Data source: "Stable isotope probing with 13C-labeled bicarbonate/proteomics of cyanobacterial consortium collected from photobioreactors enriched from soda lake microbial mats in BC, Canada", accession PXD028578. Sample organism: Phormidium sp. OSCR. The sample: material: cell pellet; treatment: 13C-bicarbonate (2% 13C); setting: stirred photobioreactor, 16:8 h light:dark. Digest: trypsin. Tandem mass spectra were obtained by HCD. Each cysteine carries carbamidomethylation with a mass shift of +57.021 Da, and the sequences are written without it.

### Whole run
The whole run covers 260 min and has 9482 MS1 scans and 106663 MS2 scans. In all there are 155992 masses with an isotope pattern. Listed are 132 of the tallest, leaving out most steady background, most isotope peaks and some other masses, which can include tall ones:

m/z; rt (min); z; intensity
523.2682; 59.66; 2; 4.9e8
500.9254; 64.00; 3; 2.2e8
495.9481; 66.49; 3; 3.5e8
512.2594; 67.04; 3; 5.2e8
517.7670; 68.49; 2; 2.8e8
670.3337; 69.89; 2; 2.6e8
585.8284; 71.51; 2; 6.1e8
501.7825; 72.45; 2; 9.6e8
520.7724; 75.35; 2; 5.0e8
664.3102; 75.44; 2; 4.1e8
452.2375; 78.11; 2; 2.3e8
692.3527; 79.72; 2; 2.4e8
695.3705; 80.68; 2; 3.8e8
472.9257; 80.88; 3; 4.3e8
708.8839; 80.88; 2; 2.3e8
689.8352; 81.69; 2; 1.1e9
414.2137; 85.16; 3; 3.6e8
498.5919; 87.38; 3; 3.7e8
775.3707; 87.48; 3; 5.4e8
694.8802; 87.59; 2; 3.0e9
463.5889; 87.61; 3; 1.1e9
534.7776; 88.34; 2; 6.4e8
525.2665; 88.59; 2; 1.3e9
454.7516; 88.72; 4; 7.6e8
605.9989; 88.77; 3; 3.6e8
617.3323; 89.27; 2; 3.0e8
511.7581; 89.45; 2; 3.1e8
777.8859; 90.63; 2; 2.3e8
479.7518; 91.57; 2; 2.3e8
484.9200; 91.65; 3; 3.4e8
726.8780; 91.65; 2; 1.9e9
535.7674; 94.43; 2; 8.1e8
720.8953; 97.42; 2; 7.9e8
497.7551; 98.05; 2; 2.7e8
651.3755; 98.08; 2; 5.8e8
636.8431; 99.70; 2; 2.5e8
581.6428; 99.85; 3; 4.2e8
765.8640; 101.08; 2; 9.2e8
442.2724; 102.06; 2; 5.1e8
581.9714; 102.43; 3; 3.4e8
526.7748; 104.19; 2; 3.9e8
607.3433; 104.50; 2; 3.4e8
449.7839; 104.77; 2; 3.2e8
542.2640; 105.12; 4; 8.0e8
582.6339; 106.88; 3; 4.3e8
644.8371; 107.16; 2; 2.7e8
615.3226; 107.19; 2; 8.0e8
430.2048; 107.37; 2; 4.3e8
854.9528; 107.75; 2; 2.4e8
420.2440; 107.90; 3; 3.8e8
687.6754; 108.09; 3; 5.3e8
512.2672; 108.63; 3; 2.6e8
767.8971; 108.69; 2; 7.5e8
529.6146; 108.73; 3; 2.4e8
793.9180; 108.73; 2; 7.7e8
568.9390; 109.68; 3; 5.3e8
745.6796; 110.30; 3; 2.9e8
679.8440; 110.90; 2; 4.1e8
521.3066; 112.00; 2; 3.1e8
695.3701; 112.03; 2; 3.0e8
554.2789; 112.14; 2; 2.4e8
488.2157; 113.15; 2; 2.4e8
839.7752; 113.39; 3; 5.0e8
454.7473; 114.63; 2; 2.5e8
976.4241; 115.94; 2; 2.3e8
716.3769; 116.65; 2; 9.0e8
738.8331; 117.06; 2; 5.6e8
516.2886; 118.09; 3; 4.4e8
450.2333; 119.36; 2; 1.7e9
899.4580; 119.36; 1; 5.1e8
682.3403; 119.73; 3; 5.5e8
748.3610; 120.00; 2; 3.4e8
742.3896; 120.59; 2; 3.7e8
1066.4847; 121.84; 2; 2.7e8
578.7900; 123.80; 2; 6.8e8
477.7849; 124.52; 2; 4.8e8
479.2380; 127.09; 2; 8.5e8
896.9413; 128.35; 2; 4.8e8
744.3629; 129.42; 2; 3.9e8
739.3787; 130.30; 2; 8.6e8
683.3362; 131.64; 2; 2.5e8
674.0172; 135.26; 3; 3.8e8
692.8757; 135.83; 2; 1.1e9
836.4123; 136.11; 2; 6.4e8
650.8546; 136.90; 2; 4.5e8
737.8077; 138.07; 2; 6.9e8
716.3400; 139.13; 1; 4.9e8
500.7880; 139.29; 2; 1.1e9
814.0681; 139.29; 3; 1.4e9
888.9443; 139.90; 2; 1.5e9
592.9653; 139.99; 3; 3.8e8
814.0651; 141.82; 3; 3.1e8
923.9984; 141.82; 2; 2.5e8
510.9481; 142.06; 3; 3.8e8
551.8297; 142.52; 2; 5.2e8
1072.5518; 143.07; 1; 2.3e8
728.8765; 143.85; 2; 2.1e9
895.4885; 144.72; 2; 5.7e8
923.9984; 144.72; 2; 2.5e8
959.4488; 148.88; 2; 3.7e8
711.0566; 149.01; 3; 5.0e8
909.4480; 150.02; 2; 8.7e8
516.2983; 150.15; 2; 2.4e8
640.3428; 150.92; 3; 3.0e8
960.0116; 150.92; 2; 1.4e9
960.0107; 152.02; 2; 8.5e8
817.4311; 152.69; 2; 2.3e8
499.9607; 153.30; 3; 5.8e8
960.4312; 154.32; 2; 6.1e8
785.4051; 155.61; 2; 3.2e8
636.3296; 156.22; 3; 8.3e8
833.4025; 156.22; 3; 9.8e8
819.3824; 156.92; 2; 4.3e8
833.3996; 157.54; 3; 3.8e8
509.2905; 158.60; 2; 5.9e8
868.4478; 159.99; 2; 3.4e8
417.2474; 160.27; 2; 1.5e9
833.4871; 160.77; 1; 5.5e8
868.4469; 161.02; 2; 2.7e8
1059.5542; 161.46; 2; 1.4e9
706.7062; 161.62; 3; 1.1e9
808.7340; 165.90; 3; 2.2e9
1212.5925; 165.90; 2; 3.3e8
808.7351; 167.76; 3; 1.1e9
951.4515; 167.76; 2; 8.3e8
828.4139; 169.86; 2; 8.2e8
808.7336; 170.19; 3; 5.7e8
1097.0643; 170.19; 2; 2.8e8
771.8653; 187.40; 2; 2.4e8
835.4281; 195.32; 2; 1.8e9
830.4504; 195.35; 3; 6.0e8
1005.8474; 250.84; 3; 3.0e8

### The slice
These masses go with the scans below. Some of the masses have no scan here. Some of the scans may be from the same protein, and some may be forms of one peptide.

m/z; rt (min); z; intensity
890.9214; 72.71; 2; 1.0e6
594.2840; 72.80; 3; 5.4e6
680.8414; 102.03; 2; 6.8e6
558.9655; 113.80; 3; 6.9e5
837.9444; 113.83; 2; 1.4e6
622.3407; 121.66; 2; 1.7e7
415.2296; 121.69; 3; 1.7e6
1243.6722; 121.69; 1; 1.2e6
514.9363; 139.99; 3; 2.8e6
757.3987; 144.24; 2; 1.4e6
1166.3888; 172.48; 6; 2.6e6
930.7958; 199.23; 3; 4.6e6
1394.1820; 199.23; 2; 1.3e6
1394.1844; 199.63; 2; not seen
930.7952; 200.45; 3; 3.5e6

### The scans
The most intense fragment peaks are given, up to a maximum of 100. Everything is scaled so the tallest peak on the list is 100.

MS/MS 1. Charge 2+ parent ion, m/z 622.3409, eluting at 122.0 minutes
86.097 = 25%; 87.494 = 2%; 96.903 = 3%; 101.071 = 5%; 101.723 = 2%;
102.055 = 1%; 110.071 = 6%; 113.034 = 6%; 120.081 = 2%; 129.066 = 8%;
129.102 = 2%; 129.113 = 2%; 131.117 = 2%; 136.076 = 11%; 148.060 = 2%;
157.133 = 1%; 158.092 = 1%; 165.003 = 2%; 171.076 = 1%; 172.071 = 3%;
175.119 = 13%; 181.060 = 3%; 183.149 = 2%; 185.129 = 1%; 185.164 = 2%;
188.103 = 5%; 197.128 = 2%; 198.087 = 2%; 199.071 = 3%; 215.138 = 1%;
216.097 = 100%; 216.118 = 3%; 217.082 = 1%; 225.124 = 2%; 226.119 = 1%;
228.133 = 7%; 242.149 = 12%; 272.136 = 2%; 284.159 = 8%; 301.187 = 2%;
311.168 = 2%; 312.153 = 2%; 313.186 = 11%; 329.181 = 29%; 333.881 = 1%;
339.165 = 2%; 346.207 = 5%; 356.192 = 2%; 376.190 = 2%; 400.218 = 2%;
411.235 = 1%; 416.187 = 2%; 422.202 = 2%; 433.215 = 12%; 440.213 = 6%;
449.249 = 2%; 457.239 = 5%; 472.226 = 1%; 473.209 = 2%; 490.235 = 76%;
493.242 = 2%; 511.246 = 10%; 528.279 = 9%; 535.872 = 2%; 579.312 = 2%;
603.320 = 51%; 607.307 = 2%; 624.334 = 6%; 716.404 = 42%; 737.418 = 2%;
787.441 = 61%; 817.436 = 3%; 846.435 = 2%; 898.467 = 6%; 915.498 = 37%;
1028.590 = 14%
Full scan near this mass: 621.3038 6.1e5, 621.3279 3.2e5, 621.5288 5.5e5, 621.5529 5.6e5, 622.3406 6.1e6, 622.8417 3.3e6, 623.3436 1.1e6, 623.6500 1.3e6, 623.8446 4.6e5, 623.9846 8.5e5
Labelled peaks:
m/z 216.097: b2
m/z 490.235: y5
m/z 787.441: y8
m/z 603.320: y6
m/z 716.404: y7
m/z 915.498: y9
m/z 329.181: b3
m/z 86.097: Imm-L/I
m/z 1028.590: y10
m/z 175.119: y1
m/z 433.215: y4
m/z 242.149: int LQ
m/z 313.186: int LQA
m/z 511.246: b5-17
m/z 528.279: b5
m/z 228.133: int NL
m/z 624.334: b6-17
m/z 898.467: y9-17
m/z 440.213: b4-17
m/z 457.239: b4
m/z 101.071: Imm-Q
m/z 188.103: a2
m/z 199.071: b2-17
m/z 198.087: b2-18
m/z 376.190: y3
m/z 311.168: b3-18
m/z 737.418: b7-17
m/z 356.192: int NLQ
m/z 301.187: a3
m/z 473.209: y5-17
m/z 449.249: y9-18^2
m/z 312.153: b3-17
m/z 416.187: y4-17
m/z 129.113: Imm-R
m/z 272.136: y2-17
m/z 158.092: y1-17
m/z 472.226: y5-18
m/z 185.129: int AL
m/z 157.133: int AL-28
Ranking:
#1 TNLQALLGGSNR, confident

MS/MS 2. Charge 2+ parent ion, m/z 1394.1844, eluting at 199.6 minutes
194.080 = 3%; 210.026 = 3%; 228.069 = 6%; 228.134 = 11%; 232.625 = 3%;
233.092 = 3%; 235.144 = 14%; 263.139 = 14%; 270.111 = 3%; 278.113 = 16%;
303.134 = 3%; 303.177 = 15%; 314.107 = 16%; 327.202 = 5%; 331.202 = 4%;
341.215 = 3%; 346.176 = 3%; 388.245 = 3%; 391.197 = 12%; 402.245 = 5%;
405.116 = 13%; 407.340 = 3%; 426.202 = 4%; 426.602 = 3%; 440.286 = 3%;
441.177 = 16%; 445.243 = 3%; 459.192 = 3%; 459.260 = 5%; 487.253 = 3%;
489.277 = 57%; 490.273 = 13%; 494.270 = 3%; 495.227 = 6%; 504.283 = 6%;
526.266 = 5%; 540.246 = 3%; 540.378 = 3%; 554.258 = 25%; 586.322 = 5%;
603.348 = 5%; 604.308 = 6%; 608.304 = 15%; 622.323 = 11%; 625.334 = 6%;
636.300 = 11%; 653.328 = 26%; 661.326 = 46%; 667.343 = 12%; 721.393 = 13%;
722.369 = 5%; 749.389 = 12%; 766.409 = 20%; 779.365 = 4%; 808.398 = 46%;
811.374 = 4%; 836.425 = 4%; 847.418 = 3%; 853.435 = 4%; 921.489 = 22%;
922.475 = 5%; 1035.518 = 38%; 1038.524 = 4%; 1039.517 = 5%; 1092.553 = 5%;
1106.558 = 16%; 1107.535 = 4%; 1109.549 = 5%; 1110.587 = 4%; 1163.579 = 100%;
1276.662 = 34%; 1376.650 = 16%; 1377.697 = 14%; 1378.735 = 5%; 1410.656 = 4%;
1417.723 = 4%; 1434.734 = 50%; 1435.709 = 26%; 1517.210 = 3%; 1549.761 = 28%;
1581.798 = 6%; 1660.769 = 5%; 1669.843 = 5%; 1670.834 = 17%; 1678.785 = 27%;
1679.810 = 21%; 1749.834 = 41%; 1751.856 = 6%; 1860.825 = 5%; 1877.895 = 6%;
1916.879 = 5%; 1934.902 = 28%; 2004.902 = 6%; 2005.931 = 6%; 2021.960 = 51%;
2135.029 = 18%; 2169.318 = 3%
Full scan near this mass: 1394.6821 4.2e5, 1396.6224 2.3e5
Labelled peaks:
m/z 1163.579: y11
m/z 489.277: y4
m/z 2021.960: y20
m/z 1434.734: y14
m/z 661.326: y6
m/z 808.398: y7
m/z 1749.834: y17
m/z 1035.518: y9
m/z 1276.662: y12
m/z 1549.761: y15
m/z 1934.902: y19
m/z 1678.785: y16
m/z 653.328: b5
m/z 554.258: int YYNL
m/z 921.489: y8
m/z 766.409: b6
m/z 2135.029: y21
m/z 441.177: int YYN
m/z 278.113: int YN
m/z 1106.558: y10
m/z 303.177: y2
m/z 263.139: b2
m/z 235.144: a2
m/z 1377.697: y13
m/z 391.197: int YNL
m/z 749.389: b6-17
m/z 228.134: int NL
m/z 636.300: b5-17
m/z 625.334: a5
m/z 604.308: y5
m/z 504.283: int YNLL
m/z 2004.902: y20-17
m/z 1877.895: y18
m/z 402.245: y3
m/z 1109.549: b10
m/z 1660.769: y16-18
m/z 1410.656: b13
m/z 836.425: b7-17
m/z 1038.524: b9
m/z 853.435: b7
m/z 1417.723: y14-17
m/z 426.202: b3
m/z 540.246: b4
m/z 341.215: int NLL
Ranking:
#1 VYYNLLSGQAEDGTIGANLFGDSVQR, confident

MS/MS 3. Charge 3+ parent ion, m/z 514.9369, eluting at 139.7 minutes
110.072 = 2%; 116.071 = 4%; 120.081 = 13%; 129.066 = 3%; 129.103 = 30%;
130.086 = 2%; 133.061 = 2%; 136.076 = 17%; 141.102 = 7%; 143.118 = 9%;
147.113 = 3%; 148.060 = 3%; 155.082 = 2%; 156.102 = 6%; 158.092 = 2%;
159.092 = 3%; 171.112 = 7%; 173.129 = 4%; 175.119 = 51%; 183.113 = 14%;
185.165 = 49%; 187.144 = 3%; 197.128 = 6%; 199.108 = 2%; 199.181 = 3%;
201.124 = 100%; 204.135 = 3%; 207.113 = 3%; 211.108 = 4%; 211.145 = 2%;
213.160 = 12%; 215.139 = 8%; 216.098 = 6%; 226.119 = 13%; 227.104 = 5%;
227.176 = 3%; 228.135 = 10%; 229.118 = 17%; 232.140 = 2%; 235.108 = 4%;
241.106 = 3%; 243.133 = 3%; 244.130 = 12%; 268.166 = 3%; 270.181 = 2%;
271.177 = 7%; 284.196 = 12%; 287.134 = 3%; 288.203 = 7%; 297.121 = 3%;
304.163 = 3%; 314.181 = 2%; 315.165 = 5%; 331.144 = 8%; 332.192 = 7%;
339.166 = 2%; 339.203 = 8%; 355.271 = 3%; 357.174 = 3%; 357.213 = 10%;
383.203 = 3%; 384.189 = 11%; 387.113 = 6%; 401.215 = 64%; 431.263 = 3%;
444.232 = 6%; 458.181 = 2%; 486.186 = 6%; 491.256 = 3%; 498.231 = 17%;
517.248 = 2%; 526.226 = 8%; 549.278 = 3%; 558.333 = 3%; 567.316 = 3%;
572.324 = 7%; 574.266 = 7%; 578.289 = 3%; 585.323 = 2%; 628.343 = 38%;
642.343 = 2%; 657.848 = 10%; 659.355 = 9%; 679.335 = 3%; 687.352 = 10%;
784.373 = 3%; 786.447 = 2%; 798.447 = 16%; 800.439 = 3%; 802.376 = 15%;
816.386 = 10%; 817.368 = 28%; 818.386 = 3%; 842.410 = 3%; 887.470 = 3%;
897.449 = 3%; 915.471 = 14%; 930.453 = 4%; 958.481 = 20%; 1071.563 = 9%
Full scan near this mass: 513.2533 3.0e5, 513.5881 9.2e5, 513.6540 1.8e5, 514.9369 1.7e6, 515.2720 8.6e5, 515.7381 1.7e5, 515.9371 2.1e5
Labelled peaks:
m/z 201.124: a2
m/z 401.215: y3
m/z 175.119: y1
m/z 628.343: y5
m/z 958.481: y8
m/z 229.118: b2
m/z 498.231: y4-17
m/z 798.447: y7
m/z 802.376: b7
m/z 915.471: b8
m/z 244.130: int DK
m/z 284.196: int GLL
m/z 384.189: y3-17
m/z 228.135: int LN
m/z 657.848: y11^2
m/z 357.213: int IDK
m/z 143.118: int GL-28
m/z 1071.563: y9
m/z 331.144: int LCG
m/z 171.112: int GL
m/z 227.104: int PE
m/z 211.108: b2-18
m/z 304.163: y2
m/z 199.181: int LL-28
m/z 567.316: b5-18
m/z 383.203: y3-18
m/z 227.176: int LL
m/z 887.470: a8
m/z 897.449: b8-18
m/z 287.134: y2-17
m/z 784.373: b7-18
m/z 517.248: int DKLC
m/z 158.092: y1-17
m/z 585.323: b5
m/z 199.108: int PE-28
Ranking:
#1 DIDKLCGLLNPER, confident

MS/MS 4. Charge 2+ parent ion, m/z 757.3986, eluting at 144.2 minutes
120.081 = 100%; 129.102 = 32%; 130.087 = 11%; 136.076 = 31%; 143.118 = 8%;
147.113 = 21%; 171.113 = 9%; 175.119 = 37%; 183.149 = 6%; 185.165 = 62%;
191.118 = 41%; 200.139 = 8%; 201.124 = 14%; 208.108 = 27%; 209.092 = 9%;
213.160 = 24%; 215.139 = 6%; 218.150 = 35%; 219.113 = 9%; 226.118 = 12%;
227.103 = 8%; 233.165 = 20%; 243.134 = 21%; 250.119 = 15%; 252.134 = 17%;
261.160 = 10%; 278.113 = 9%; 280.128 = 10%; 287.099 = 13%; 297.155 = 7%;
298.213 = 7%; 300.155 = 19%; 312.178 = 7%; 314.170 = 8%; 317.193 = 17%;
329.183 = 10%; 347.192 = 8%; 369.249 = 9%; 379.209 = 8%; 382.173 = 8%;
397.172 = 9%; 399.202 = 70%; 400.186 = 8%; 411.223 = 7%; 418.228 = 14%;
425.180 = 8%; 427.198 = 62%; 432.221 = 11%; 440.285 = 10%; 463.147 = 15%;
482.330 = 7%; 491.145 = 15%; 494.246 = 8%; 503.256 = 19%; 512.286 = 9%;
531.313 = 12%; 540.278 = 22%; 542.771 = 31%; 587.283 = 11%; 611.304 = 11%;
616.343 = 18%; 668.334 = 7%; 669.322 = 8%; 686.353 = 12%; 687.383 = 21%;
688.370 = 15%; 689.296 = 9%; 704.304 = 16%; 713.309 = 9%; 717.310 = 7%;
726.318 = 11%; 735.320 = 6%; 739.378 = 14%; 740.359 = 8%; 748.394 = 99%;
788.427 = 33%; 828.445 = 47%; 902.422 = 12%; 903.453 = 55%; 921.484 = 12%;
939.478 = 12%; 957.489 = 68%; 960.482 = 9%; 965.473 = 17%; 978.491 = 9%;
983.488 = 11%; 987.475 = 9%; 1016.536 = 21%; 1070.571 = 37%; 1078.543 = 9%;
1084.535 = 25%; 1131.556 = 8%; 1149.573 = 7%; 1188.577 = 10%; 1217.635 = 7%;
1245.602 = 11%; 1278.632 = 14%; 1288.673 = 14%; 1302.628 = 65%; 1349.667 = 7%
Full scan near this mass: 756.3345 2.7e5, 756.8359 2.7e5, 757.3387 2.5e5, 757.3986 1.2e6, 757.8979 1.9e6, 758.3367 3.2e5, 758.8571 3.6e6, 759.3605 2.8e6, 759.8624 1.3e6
Labelled peaks:
m/z 120.081: Imm-F
m/z 748.394: prec-18^2
m/z 957.489: y9
m/z 427.198: b4-17
m/z 828.445: y8
m/z 191.118: int AF-28
m/z 1070.571: y10
m/z 218.150: y2
m/z 129.102: y1-18
m/z 208.108: b2-18
m/z 540.278: b5-17
m/z 243.134: int LE
m/z 147.113: y1
m/z 233.165: int FL-28
m/z 965.473: b9-18
m/z 418.228: y4
m/z 201.124: y2-17
m/z 1288.673: y12
m/z 1278.632: b12-18
m/z 739.378: b7-18
m/z 939.478: y9-18
m/z 226.118: b2
m/z 686.353: b6
m/z 531.313: y5
m/z 983.488: b9
m/z 611.304: int PELAEA
m/z 130.087: y1-17
m/z 261.160: int FL
m/z 329.183: y3-18
m/z 280.128: b3-17
m/z 1078.543: b10-18
m/z 209.092: b2-17
m/z 219.113: int AF
m/z 669.322: b6-17
m/z 314.170: int LEA
m/z 347.192: y3
m/z 227.103: int PE
m/z 740.359: b7-17
m/z 379.209: y7^2
m/z 200.139: y2-18
m/z 411.223: int LEAP
m/z 668.334: b6-18
m/z 1349.667: b13-18
m/z 1217.635: y11
m/z 297.155: b3
m/z 215.139: int LE-28
Ranking:
#1 QPAFLEAPELAEAK, confident

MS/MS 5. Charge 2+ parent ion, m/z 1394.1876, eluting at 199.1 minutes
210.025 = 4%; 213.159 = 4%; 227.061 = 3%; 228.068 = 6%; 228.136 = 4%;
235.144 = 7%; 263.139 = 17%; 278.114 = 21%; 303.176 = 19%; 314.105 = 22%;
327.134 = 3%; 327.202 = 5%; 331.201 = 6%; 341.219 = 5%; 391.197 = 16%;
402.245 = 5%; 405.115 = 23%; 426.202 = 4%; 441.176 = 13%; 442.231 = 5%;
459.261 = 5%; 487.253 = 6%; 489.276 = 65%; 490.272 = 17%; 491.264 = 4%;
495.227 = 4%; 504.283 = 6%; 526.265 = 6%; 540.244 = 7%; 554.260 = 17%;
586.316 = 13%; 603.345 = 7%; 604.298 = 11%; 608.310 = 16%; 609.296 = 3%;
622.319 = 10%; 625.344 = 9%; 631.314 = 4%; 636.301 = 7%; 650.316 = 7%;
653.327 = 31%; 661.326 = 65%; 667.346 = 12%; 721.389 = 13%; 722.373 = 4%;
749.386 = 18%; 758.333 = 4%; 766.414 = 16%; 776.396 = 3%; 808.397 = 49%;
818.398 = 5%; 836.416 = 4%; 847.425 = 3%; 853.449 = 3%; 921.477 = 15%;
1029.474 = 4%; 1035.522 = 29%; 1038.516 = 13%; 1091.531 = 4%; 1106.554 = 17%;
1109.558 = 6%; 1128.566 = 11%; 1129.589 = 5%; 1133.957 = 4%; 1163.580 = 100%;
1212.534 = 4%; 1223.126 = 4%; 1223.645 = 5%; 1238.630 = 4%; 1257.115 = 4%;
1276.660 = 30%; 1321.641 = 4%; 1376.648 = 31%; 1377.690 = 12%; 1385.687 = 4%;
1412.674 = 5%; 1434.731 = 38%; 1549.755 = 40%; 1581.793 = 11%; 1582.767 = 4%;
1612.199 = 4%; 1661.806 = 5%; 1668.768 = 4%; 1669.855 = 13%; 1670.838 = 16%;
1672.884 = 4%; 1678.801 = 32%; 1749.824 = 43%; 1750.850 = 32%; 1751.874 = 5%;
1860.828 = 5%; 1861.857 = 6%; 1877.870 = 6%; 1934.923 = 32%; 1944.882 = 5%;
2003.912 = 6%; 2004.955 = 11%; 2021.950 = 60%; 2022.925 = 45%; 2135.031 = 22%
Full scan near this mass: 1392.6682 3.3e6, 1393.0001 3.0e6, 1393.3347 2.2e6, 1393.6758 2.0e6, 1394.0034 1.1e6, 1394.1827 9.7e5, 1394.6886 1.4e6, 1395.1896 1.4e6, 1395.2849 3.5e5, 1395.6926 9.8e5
Same precursor as scan 2. Shared peaks include that scan's y12, y14, y15, y16, y17, y19, y20 and y21.
Labelled peaks:
m/z 1163.580: y11
m/z 489.276: y4
m/z 661.326: y6
m/z 2021.950: y20
m/z 808.397: y7
m/z 1749.824: y17
m/z 1549.755: y15
m/z 1434.731: y14
m/z 1934.923: y19
m/z 1678.801: y16
m/z 653.327: b5
m/z 1276.660: y12
m/z 1035.522: y9
m/z 2135.031: y21
m/z 278.114: int YN
m/z 303.176: y2
m/z 749.386: b6-17
m/z 554.260: int YYNL
m/z 263.139: b2
m/z 1106.554: y10
m/z 391.197: int YNL
m/z 766.414: b6
m/z 921.477: y8
m/z 1038.516: b9
m/z 441.176: int YYN
m/z 604.298: y5
m/z 235.144: a2
m/z 540.244: b4
m/z 636.301: b5-17
m/z 504.283: int YNLL
m/z 1109.558: b10
m/z 402.245: y3
m/z 341.219: int NLL
m/z 426.202: b3
m/z 228.136: int NL
m/z 836.416: b7-17
m/z 853.449: b7
m/z 327.134: int YY
Ranking:
#1 VYYNLLSGQAEDGTIGANLFGDSVQR, confident

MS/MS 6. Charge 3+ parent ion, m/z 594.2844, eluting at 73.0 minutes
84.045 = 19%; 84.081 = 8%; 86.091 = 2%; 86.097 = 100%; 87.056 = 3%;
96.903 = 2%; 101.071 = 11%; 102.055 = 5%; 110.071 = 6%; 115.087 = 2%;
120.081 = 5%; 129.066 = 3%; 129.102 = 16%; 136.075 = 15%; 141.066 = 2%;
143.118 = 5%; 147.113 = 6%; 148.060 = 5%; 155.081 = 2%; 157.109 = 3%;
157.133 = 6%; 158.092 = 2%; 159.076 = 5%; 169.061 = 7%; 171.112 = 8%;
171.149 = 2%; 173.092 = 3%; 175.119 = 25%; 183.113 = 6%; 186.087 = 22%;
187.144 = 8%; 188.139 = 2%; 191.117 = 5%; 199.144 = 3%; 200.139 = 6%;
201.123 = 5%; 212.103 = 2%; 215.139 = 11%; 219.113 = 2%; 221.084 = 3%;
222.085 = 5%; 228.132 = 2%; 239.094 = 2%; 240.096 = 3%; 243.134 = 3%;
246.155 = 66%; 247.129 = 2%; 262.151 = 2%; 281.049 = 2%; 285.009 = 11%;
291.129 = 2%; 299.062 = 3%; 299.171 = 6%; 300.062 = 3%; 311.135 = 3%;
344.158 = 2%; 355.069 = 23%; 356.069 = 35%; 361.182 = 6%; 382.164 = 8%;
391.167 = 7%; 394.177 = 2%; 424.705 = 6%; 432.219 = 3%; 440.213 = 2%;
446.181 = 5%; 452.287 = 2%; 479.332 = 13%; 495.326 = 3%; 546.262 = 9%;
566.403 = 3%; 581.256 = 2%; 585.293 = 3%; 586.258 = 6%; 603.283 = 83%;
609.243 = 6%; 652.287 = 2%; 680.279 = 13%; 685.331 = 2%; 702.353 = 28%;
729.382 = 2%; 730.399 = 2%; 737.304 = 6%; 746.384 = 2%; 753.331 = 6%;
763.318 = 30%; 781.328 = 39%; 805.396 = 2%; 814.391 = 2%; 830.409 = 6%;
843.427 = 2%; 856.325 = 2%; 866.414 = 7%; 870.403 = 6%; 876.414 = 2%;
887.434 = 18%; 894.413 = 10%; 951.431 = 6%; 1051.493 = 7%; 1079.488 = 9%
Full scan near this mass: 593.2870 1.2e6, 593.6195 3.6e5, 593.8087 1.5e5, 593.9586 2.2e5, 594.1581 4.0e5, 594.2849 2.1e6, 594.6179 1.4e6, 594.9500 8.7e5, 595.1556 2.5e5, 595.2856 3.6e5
Labelled peaks:
m/z 86.097: Imm-L/I
m/z 603.283: y6
m/z 246.155: y2
m/z 781.328: b6
m/z 763.318: b6-18
m/z 702.353: y7
m/z 175.119: y1
m/z 186.087: int GQ
m/z 84.045: Imm-E-18
m/z 887.434: y9
m/z 136.075: Imm-Y
m/z 680.279: b5
m/z 215.139: int TI
m/z 101.071: Imm-Q
m/z 894.413: b7
m/z 1079.488: b9
m/z 546.262: y5
m/z 187.144: int TI-28
m/z 382.164: b6-18^2
m/z 171.112: int IG
m/z 866.414: a7
m/z 391.167: b6^2
m/z 1051.493: a9
m/z 586.258: y6-17
m/z 951.431: b8
m/z 870.403: y9-17
m/z 361.182: y3
m/z 609.243: b4
m/z 830.409: y8
m/z 753.331: a6
m/z 200.139: int QV-28
m/z 299.171: int IGQ
m/z 102.055: Imm-E
m/z 143.118: int IG-28
m/z 446.181: b3
m/z 432.219: y4
m/z 87.056: Imm-N
m/z 173.092: int AT
m/z 157.109: y1-18
m/z 158.092: y1-17
m/z 652.287: a5
m/z 155.081: int AT-18
m/z 344.158: y3-17
m/z 228.132: int QV
m/z 685.331: y7-17
Ranking:
#1 RECYATIGQVGNADAR, confident

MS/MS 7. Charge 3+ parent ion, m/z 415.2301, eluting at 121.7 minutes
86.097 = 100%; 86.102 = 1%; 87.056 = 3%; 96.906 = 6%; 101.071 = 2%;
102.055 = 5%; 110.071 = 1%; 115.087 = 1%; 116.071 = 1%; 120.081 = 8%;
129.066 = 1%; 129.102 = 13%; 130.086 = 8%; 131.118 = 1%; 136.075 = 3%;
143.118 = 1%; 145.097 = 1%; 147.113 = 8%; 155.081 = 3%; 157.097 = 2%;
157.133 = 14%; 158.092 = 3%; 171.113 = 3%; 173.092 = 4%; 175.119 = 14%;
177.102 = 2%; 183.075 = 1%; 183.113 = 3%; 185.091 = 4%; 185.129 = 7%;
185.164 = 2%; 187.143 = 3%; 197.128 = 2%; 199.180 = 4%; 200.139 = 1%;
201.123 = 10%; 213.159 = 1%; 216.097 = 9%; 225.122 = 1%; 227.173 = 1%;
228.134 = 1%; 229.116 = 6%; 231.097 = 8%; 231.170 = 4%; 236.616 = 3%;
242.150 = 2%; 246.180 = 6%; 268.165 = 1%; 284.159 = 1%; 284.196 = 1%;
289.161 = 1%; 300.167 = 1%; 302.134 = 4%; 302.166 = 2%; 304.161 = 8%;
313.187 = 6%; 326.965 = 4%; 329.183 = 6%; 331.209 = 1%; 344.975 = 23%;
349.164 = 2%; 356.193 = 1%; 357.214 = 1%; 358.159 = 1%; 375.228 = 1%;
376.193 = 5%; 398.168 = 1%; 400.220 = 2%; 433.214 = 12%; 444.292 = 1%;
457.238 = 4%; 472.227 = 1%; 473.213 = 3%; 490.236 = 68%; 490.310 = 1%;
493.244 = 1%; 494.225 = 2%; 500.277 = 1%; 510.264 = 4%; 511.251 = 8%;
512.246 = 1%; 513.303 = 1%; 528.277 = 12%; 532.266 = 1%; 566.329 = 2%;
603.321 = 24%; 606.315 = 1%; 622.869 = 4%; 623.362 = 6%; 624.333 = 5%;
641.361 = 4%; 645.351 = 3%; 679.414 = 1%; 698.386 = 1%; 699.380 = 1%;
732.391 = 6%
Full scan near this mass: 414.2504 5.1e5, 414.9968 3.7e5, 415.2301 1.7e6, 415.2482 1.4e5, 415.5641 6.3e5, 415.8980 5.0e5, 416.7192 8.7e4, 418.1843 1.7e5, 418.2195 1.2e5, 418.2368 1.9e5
Same neutral mass as scan 1, at another charge and at about the same time. The peaks in common include that scan's b3, b4, b5, y1, y3, y4, y5 and y6.
Labelled peaks:
m/z 86.097: Imm-L/I
m/z 490.236: y5
m/z 603.321: y6
m/z 175.119: y1
m/z 157.133: int AL-28
m/z 528.277: b5
m/z 433.214: y4
m/z 216.097: b2
m/z 511.251: b5-17
m/z 185.129: int AL
m/z 313.187: int LQA
m/z 329.183: b3
m/z 624.333: b6-17
m/z 376.193: y3
m/z 510.264: b5-18
m/z 199.180: int LL-28
m/z 457.238: b4
m/z 641.361: b6
m/z 171.113: int LG
m/z 236.616: y5-18^2
m/z 158.092: y1-17
m/z 87.056: Imm-N
m/z 473.213: y5-17
m/z 101.071: Imm-Q
m/z 242.150: int LQ
m/z 302.166: y6^2
m/z 143.118: int LG-28
m/z 356.193: int NLQ
m/z 699.380: y7-17
m/z 472.227: y5-18
m/z 284.196: int LLG
m/z 228.134: int NL
m/z 200.139: int NL-28
m/z 289.161: y2
m/z 698.386: y7-18
m/z 227.173: int LL
Ranking:
#1 TNLQALLGGSNR, confident

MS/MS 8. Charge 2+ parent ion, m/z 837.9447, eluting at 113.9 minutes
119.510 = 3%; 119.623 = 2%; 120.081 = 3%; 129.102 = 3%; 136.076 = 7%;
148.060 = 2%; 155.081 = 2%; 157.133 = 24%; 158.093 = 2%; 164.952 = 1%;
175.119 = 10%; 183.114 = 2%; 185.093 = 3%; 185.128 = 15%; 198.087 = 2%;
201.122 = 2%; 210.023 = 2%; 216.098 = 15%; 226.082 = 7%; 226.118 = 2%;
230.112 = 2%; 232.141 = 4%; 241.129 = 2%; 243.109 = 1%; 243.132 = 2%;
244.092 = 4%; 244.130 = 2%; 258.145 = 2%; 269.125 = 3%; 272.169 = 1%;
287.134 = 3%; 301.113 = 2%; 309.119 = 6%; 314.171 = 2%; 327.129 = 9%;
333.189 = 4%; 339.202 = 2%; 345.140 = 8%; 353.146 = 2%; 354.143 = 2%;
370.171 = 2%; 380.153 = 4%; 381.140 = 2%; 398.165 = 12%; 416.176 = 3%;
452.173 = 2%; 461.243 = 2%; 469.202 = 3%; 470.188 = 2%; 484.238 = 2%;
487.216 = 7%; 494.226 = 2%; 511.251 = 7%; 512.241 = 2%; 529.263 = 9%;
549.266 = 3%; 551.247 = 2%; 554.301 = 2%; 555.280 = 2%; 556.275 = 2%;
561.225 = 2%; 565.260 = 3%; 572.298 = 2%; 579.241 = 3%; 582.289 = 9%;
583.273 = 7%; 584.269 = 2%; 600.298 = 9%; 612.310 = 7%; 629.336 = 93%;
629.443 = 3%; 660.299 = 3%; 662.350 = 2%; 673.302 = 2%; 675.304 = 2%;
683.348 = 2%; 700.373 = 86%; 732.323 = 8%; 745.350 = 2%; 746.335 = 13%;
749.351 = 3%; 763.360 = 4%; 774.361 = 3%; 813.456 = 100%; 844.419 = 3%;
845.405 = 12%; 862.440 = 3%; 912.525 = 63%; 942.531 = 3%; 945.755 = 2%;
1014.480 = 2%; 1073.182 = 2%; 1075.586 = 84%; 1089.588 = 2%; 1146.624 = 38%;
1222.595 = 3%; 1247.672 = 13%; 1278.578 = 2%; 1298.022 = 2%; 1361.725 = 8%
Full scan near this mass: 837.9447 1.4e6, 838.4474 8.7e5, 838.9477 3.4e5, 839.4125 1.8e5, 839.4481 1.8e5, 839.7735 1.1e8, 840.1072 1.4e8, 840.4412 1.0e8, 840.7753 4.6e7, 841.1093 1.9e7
Labelled peaks:
m/z 813.456: y8
m/z 629.336: y6
m/z 700.373: y7
m/z 1075.586: y10
m/z 912.525: y9
m/z 1146.624: y11
m/z 157.133: a2
m/z 216.098: int NT
m/z 185.128: b2
m/z 746.335: b7-17
m/z 1247.672: y12
m/z 845.405: b8-17
m/z 175.119: y1
m/z 327.129: int ENT-18
m/z 600.298: b6
m/z 529.263: b5
m/z 582.289: b6-18
m/z 1361.725: y13
m/z 345.140: int ENT
m/z 136.076: Imm-Y
m/z 583.273: b6-17
m/z 612.310: y6-17
m/z 511.251: b5-18
m/z 226.082: int EN-18
m/z 333.189: y3
m/z 763.360: b7
m/z 244.092: int EN
m/z 232.141: y2
m/z 416.176: int ENTA
m/z 844.419: b8-18
m/z 269.125: int NTA-18
m/z 287.134: int NTA
m/z 314.171: b3
m/z 745.350: b7-18
m/z 461.243: y4
m/z 230.112: int QT
m/z 198.087: int NT-18
m/z 243.132: int IE
m/z 683.348: y7-17
m/z 158.093: y1-17
Ranking:
#1 AIENTAYVIAPAQTGR, confident

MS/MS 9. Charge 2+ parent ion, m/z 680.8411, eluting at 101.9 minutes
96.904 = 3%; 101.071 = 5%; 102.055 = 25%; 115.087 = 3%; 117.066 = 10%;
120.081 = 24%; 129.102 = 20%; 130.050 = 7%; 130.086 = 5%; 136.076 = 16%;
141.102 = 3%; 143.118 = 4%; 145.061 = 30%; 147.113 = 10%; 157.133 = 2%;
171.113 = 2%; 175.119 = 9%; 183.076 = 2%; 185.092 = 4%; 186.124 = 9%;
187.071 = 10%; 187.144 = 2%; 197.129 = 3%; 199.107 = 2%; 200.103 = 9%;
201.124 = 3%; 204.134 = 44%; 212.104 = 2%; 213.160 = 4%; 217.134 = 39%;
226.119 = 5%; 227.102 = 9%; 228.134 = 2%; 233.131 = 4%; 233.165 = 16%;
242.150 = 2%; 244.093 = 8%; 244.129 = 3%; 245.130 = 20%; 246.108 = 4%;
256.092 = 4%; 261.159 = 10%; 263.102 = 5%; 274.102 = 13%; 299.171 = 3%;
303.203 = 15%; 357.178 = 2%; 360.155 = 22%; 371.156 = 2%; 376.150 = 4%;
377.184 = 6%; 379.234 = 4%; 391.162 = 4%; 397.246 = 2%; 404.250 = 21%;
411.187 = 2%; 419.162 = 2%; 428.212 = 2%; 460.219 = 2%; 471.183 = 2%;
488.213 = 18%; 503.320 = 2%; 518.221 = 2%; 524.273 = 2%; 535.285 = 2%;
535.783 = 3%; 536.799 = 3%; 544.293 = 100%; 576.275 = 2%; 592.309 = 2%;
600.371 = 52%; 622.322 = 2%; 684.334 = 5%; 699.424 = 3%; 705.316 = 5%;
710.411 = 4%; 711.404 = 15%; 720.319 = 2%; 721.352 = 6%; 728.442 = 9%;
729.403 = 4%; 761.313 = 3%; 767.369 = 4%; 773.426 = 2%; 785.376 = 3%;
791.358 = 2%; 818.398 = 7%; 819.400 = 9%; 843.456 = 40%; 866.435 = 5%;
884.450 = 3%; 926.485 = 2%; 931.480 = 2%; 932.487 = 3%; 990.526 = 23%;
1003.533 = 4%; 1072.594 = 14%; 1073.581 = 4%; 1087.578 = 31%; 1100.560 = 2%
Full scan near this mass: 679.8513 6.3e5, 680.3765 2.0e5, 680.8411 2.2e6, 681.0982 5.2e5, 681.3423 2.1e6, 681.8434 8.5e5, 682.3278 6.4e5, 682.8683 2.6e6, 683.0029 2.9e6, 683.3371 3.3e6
Labelled peaks:
m/z 544.293: y10^2
m/z 600.371: y6
m/z 204.134: y2
m/z 843.456: y8
m/z 217.134: int PF-28
m/z 1087.578: y10
m/z 120.081: Imm-F
m/z 990.526: y9
m/z 360.155: int DPF
m/z 404.250: y4
m/z 245.130: int PF
m/z 129.102: y1-18
m/z 488.213: int PFDQ
m/z 303.203: y3
m/z 711.404: y7-17
m/z 274.102: b3
m/z 147.113: y1
m/z 186.124: y2-18
m/z 244.093: int DQ
m/z 101.071: Imm-Q
m/z 263.102: int FD
m/z 130.086: y1-17
m/z 684.334: int PFDQPV
m/z 226.119: int QP
m/z 246.108: a3
m/z 391.162: int FDQ
m/z 256.092: b3-18
m/z 761.313: b7
m/z 197.129: int PV
m/z 201.124: int VT
m/z 535.783: y10-17^2
m/z 397.246: int PVTV
m/z 503.320: y5
m/z 371.156: b4
m/z 518.221: b5
m/z 535.285: y10-18^2
Ranking:
#1 TGDPFDQPVTVGK, confident

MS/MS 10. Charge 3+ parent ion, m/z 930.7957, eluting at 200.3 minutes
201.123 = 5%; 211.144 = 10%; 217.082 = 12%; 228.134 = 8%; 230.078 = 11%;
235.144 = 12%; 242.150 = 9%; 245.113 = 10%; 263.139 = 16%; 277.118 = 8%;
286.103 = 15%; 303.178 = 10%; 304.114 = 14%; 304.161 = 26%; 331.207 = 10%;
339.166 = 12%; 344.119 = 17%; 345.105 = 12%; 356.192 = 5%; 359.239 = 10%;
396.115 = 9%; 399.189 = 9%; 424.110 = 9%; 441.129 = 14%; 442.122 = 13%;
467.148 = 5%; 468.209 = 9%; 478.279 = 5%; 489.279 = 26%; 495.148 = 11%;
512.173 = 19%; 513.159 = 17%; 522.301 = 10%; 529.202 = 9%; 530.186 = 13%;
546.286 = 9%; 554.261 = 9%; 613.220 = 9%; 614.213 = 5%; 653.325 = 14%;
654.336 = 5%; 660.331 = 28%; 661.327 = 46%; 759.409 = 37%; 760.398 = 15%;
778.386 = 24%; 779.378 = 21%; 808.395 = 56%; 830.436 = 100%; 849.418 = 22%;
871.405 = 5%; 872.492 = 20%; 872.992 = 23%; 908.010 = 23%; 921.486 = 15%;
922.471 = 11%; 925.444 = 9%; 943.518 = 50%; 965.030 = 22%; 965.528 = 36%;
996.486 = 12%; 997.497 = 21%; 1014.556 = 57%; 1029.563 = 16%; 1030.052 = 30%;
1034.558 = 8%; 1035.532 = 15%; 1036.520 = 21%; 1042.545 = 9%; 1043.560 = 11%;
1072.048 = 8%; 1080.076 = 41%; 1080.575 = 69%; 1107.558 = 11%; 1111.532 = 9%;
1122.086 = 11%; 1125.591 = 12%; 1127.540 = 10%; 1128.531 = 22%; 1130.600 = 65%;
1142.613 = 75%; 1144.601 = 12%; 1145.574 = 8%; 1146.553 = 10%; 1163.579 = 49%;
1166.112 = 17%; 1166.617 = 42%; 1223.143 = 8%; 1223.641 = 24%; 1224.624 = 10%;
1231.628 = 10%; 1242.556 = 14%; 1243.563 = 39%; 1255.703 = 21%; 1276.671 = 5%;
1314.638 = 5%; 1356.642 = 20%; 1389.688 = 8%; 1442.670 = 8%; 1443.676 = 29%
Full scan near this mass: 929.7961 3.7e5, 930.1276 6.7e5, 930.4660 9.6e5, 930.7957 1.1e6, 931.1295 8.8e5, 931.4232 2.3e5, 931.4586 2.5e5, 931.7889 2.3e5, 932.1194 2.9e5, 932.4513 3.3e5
Labelled peaks:
m/z 808.395: y7
m/z 1163.579: y11
m/z 661.327: y6
m/z 489.279: y4
m/z 263.139: b2
m/z 1035.532: y9
m/z 921.486: y8
m/z 653.325: b5
m/z 235.144: a2
m/z 1146.553: y11-17
m/z 303.178: y2
m/z 1145.574: y11-18
m/z 1276.671: y12
Ranking:
#1 VYYNLLSGQAEDGTIGANLFGDSVQR with an M+3 precursor, fairly confident

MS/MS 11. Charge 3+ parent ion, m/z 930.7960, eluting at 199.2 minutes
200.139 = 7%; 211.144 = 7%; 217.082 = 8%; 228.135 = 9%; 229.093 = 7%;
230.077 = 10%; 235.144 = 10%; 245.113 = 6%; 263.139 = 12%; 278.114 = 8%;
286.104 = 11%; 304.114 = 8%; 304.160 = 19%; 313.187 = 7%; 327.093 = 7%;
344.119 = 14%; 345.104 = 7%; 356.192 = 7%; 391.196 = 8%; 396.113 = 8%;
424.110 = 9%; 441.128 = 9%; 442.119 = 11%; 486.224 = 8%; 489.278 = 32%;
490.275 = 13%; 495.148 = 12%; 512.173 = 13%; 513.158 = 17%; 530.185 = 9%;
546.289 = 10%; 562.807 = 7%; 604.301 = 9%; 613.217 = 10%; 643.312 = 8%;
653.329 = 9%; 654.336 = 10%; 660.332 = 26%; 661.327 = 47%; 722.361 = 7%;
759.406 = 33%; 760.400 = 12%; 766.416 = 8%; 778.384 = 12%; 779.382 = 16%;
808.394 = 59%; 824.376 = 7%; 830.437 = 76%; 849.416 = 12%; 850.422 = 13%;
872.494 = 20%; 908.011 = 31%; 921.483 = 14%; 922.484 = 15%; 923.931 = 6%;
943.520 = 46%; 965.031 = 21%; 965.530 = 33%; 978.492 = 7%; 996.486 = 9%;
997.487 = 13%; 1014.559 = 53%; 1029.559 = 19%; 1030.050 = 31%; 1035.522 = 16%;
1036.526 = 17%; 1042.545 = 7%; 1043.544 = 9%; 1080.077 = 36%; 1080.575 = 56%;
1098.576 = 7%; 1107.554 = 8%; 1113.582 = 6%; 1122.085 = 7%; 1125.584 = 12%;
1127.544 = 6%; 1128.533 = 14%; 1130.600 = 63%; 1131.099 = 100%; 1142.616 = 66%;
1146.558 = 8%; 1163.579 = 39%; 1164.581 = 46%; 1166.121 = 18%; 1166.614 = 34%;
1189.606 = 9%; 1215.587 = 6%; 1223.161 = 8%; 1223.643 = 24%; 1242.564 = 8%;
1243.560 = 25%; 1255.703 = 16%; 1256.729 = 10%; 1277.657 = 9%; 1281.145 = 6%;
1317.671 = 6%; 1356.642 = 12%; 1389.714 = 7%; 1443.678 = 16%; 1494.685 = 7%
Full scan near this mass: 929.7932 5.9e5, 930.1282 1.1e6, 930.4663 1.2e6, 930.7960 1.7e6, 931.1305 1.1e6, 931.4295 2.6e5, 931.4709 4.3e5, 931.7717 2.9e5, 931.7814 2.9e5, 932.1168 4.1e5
Labelled peaks:
m/z 808.394: y7
m/z 661.327: y6
m/z 1164.581: y11 iso1
m/z 1163.579: y11
m/z 489.278: y4
m/z 1036.526: y9 iso1
m/z 1035.522: y9
m/z 922.484: y8 iso1
m/z 921.483: y8
m/z 263.139: b2
m/z 235.144: a2
m/z 654.336: b5 iso1
m/z 653.329: b5
m/z 604.301: y5
m/z 766.416: b6
m/z 1146.558: y11-17
m/z 643.312: y6-18
m/z 1494.685: b14-17
Ranking:
#1 VYYNLLSGQAEDGTIGANLFGDSVQR with an M+3 precursor, fairly confident

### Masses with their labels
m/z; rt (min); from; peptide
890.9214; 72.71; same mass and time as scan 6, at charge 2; RECYATIGQVGNADAR
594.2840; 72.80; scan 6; RECYATIGQVGNADAR
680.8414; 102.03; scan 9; TGDPFDQPVTVGK
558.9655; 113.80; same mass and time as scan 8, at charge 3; AIENTAYVIAPAQTGR
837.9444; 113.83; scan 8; AIENTAYVIAPAQTGR
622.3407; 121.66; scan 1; TNLQALLGGSNR
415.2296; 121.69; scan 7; TNLQALLGGSNR
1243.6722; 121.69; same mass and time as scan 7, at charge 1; TNLQALLGGSNR
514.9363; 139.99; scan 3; DIDKLCGLLNPER
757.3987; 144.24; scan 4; QPAFLEAPELAEAK
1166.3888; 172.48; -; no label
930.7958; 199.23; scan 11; VYYNLLSGQAEDGTIGANLFGDSVQR with an M+3 precursor
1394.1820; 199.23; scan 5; VYYNLLSGQAEDGTIGANLFGDSVQR
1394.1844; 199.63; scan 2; VYYNLLSGQAEDGTIGANLFGDSVQR
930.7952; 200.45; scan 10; VYYNLLSGQAEDGTIGANLFGDSVQR with an M+3 precursor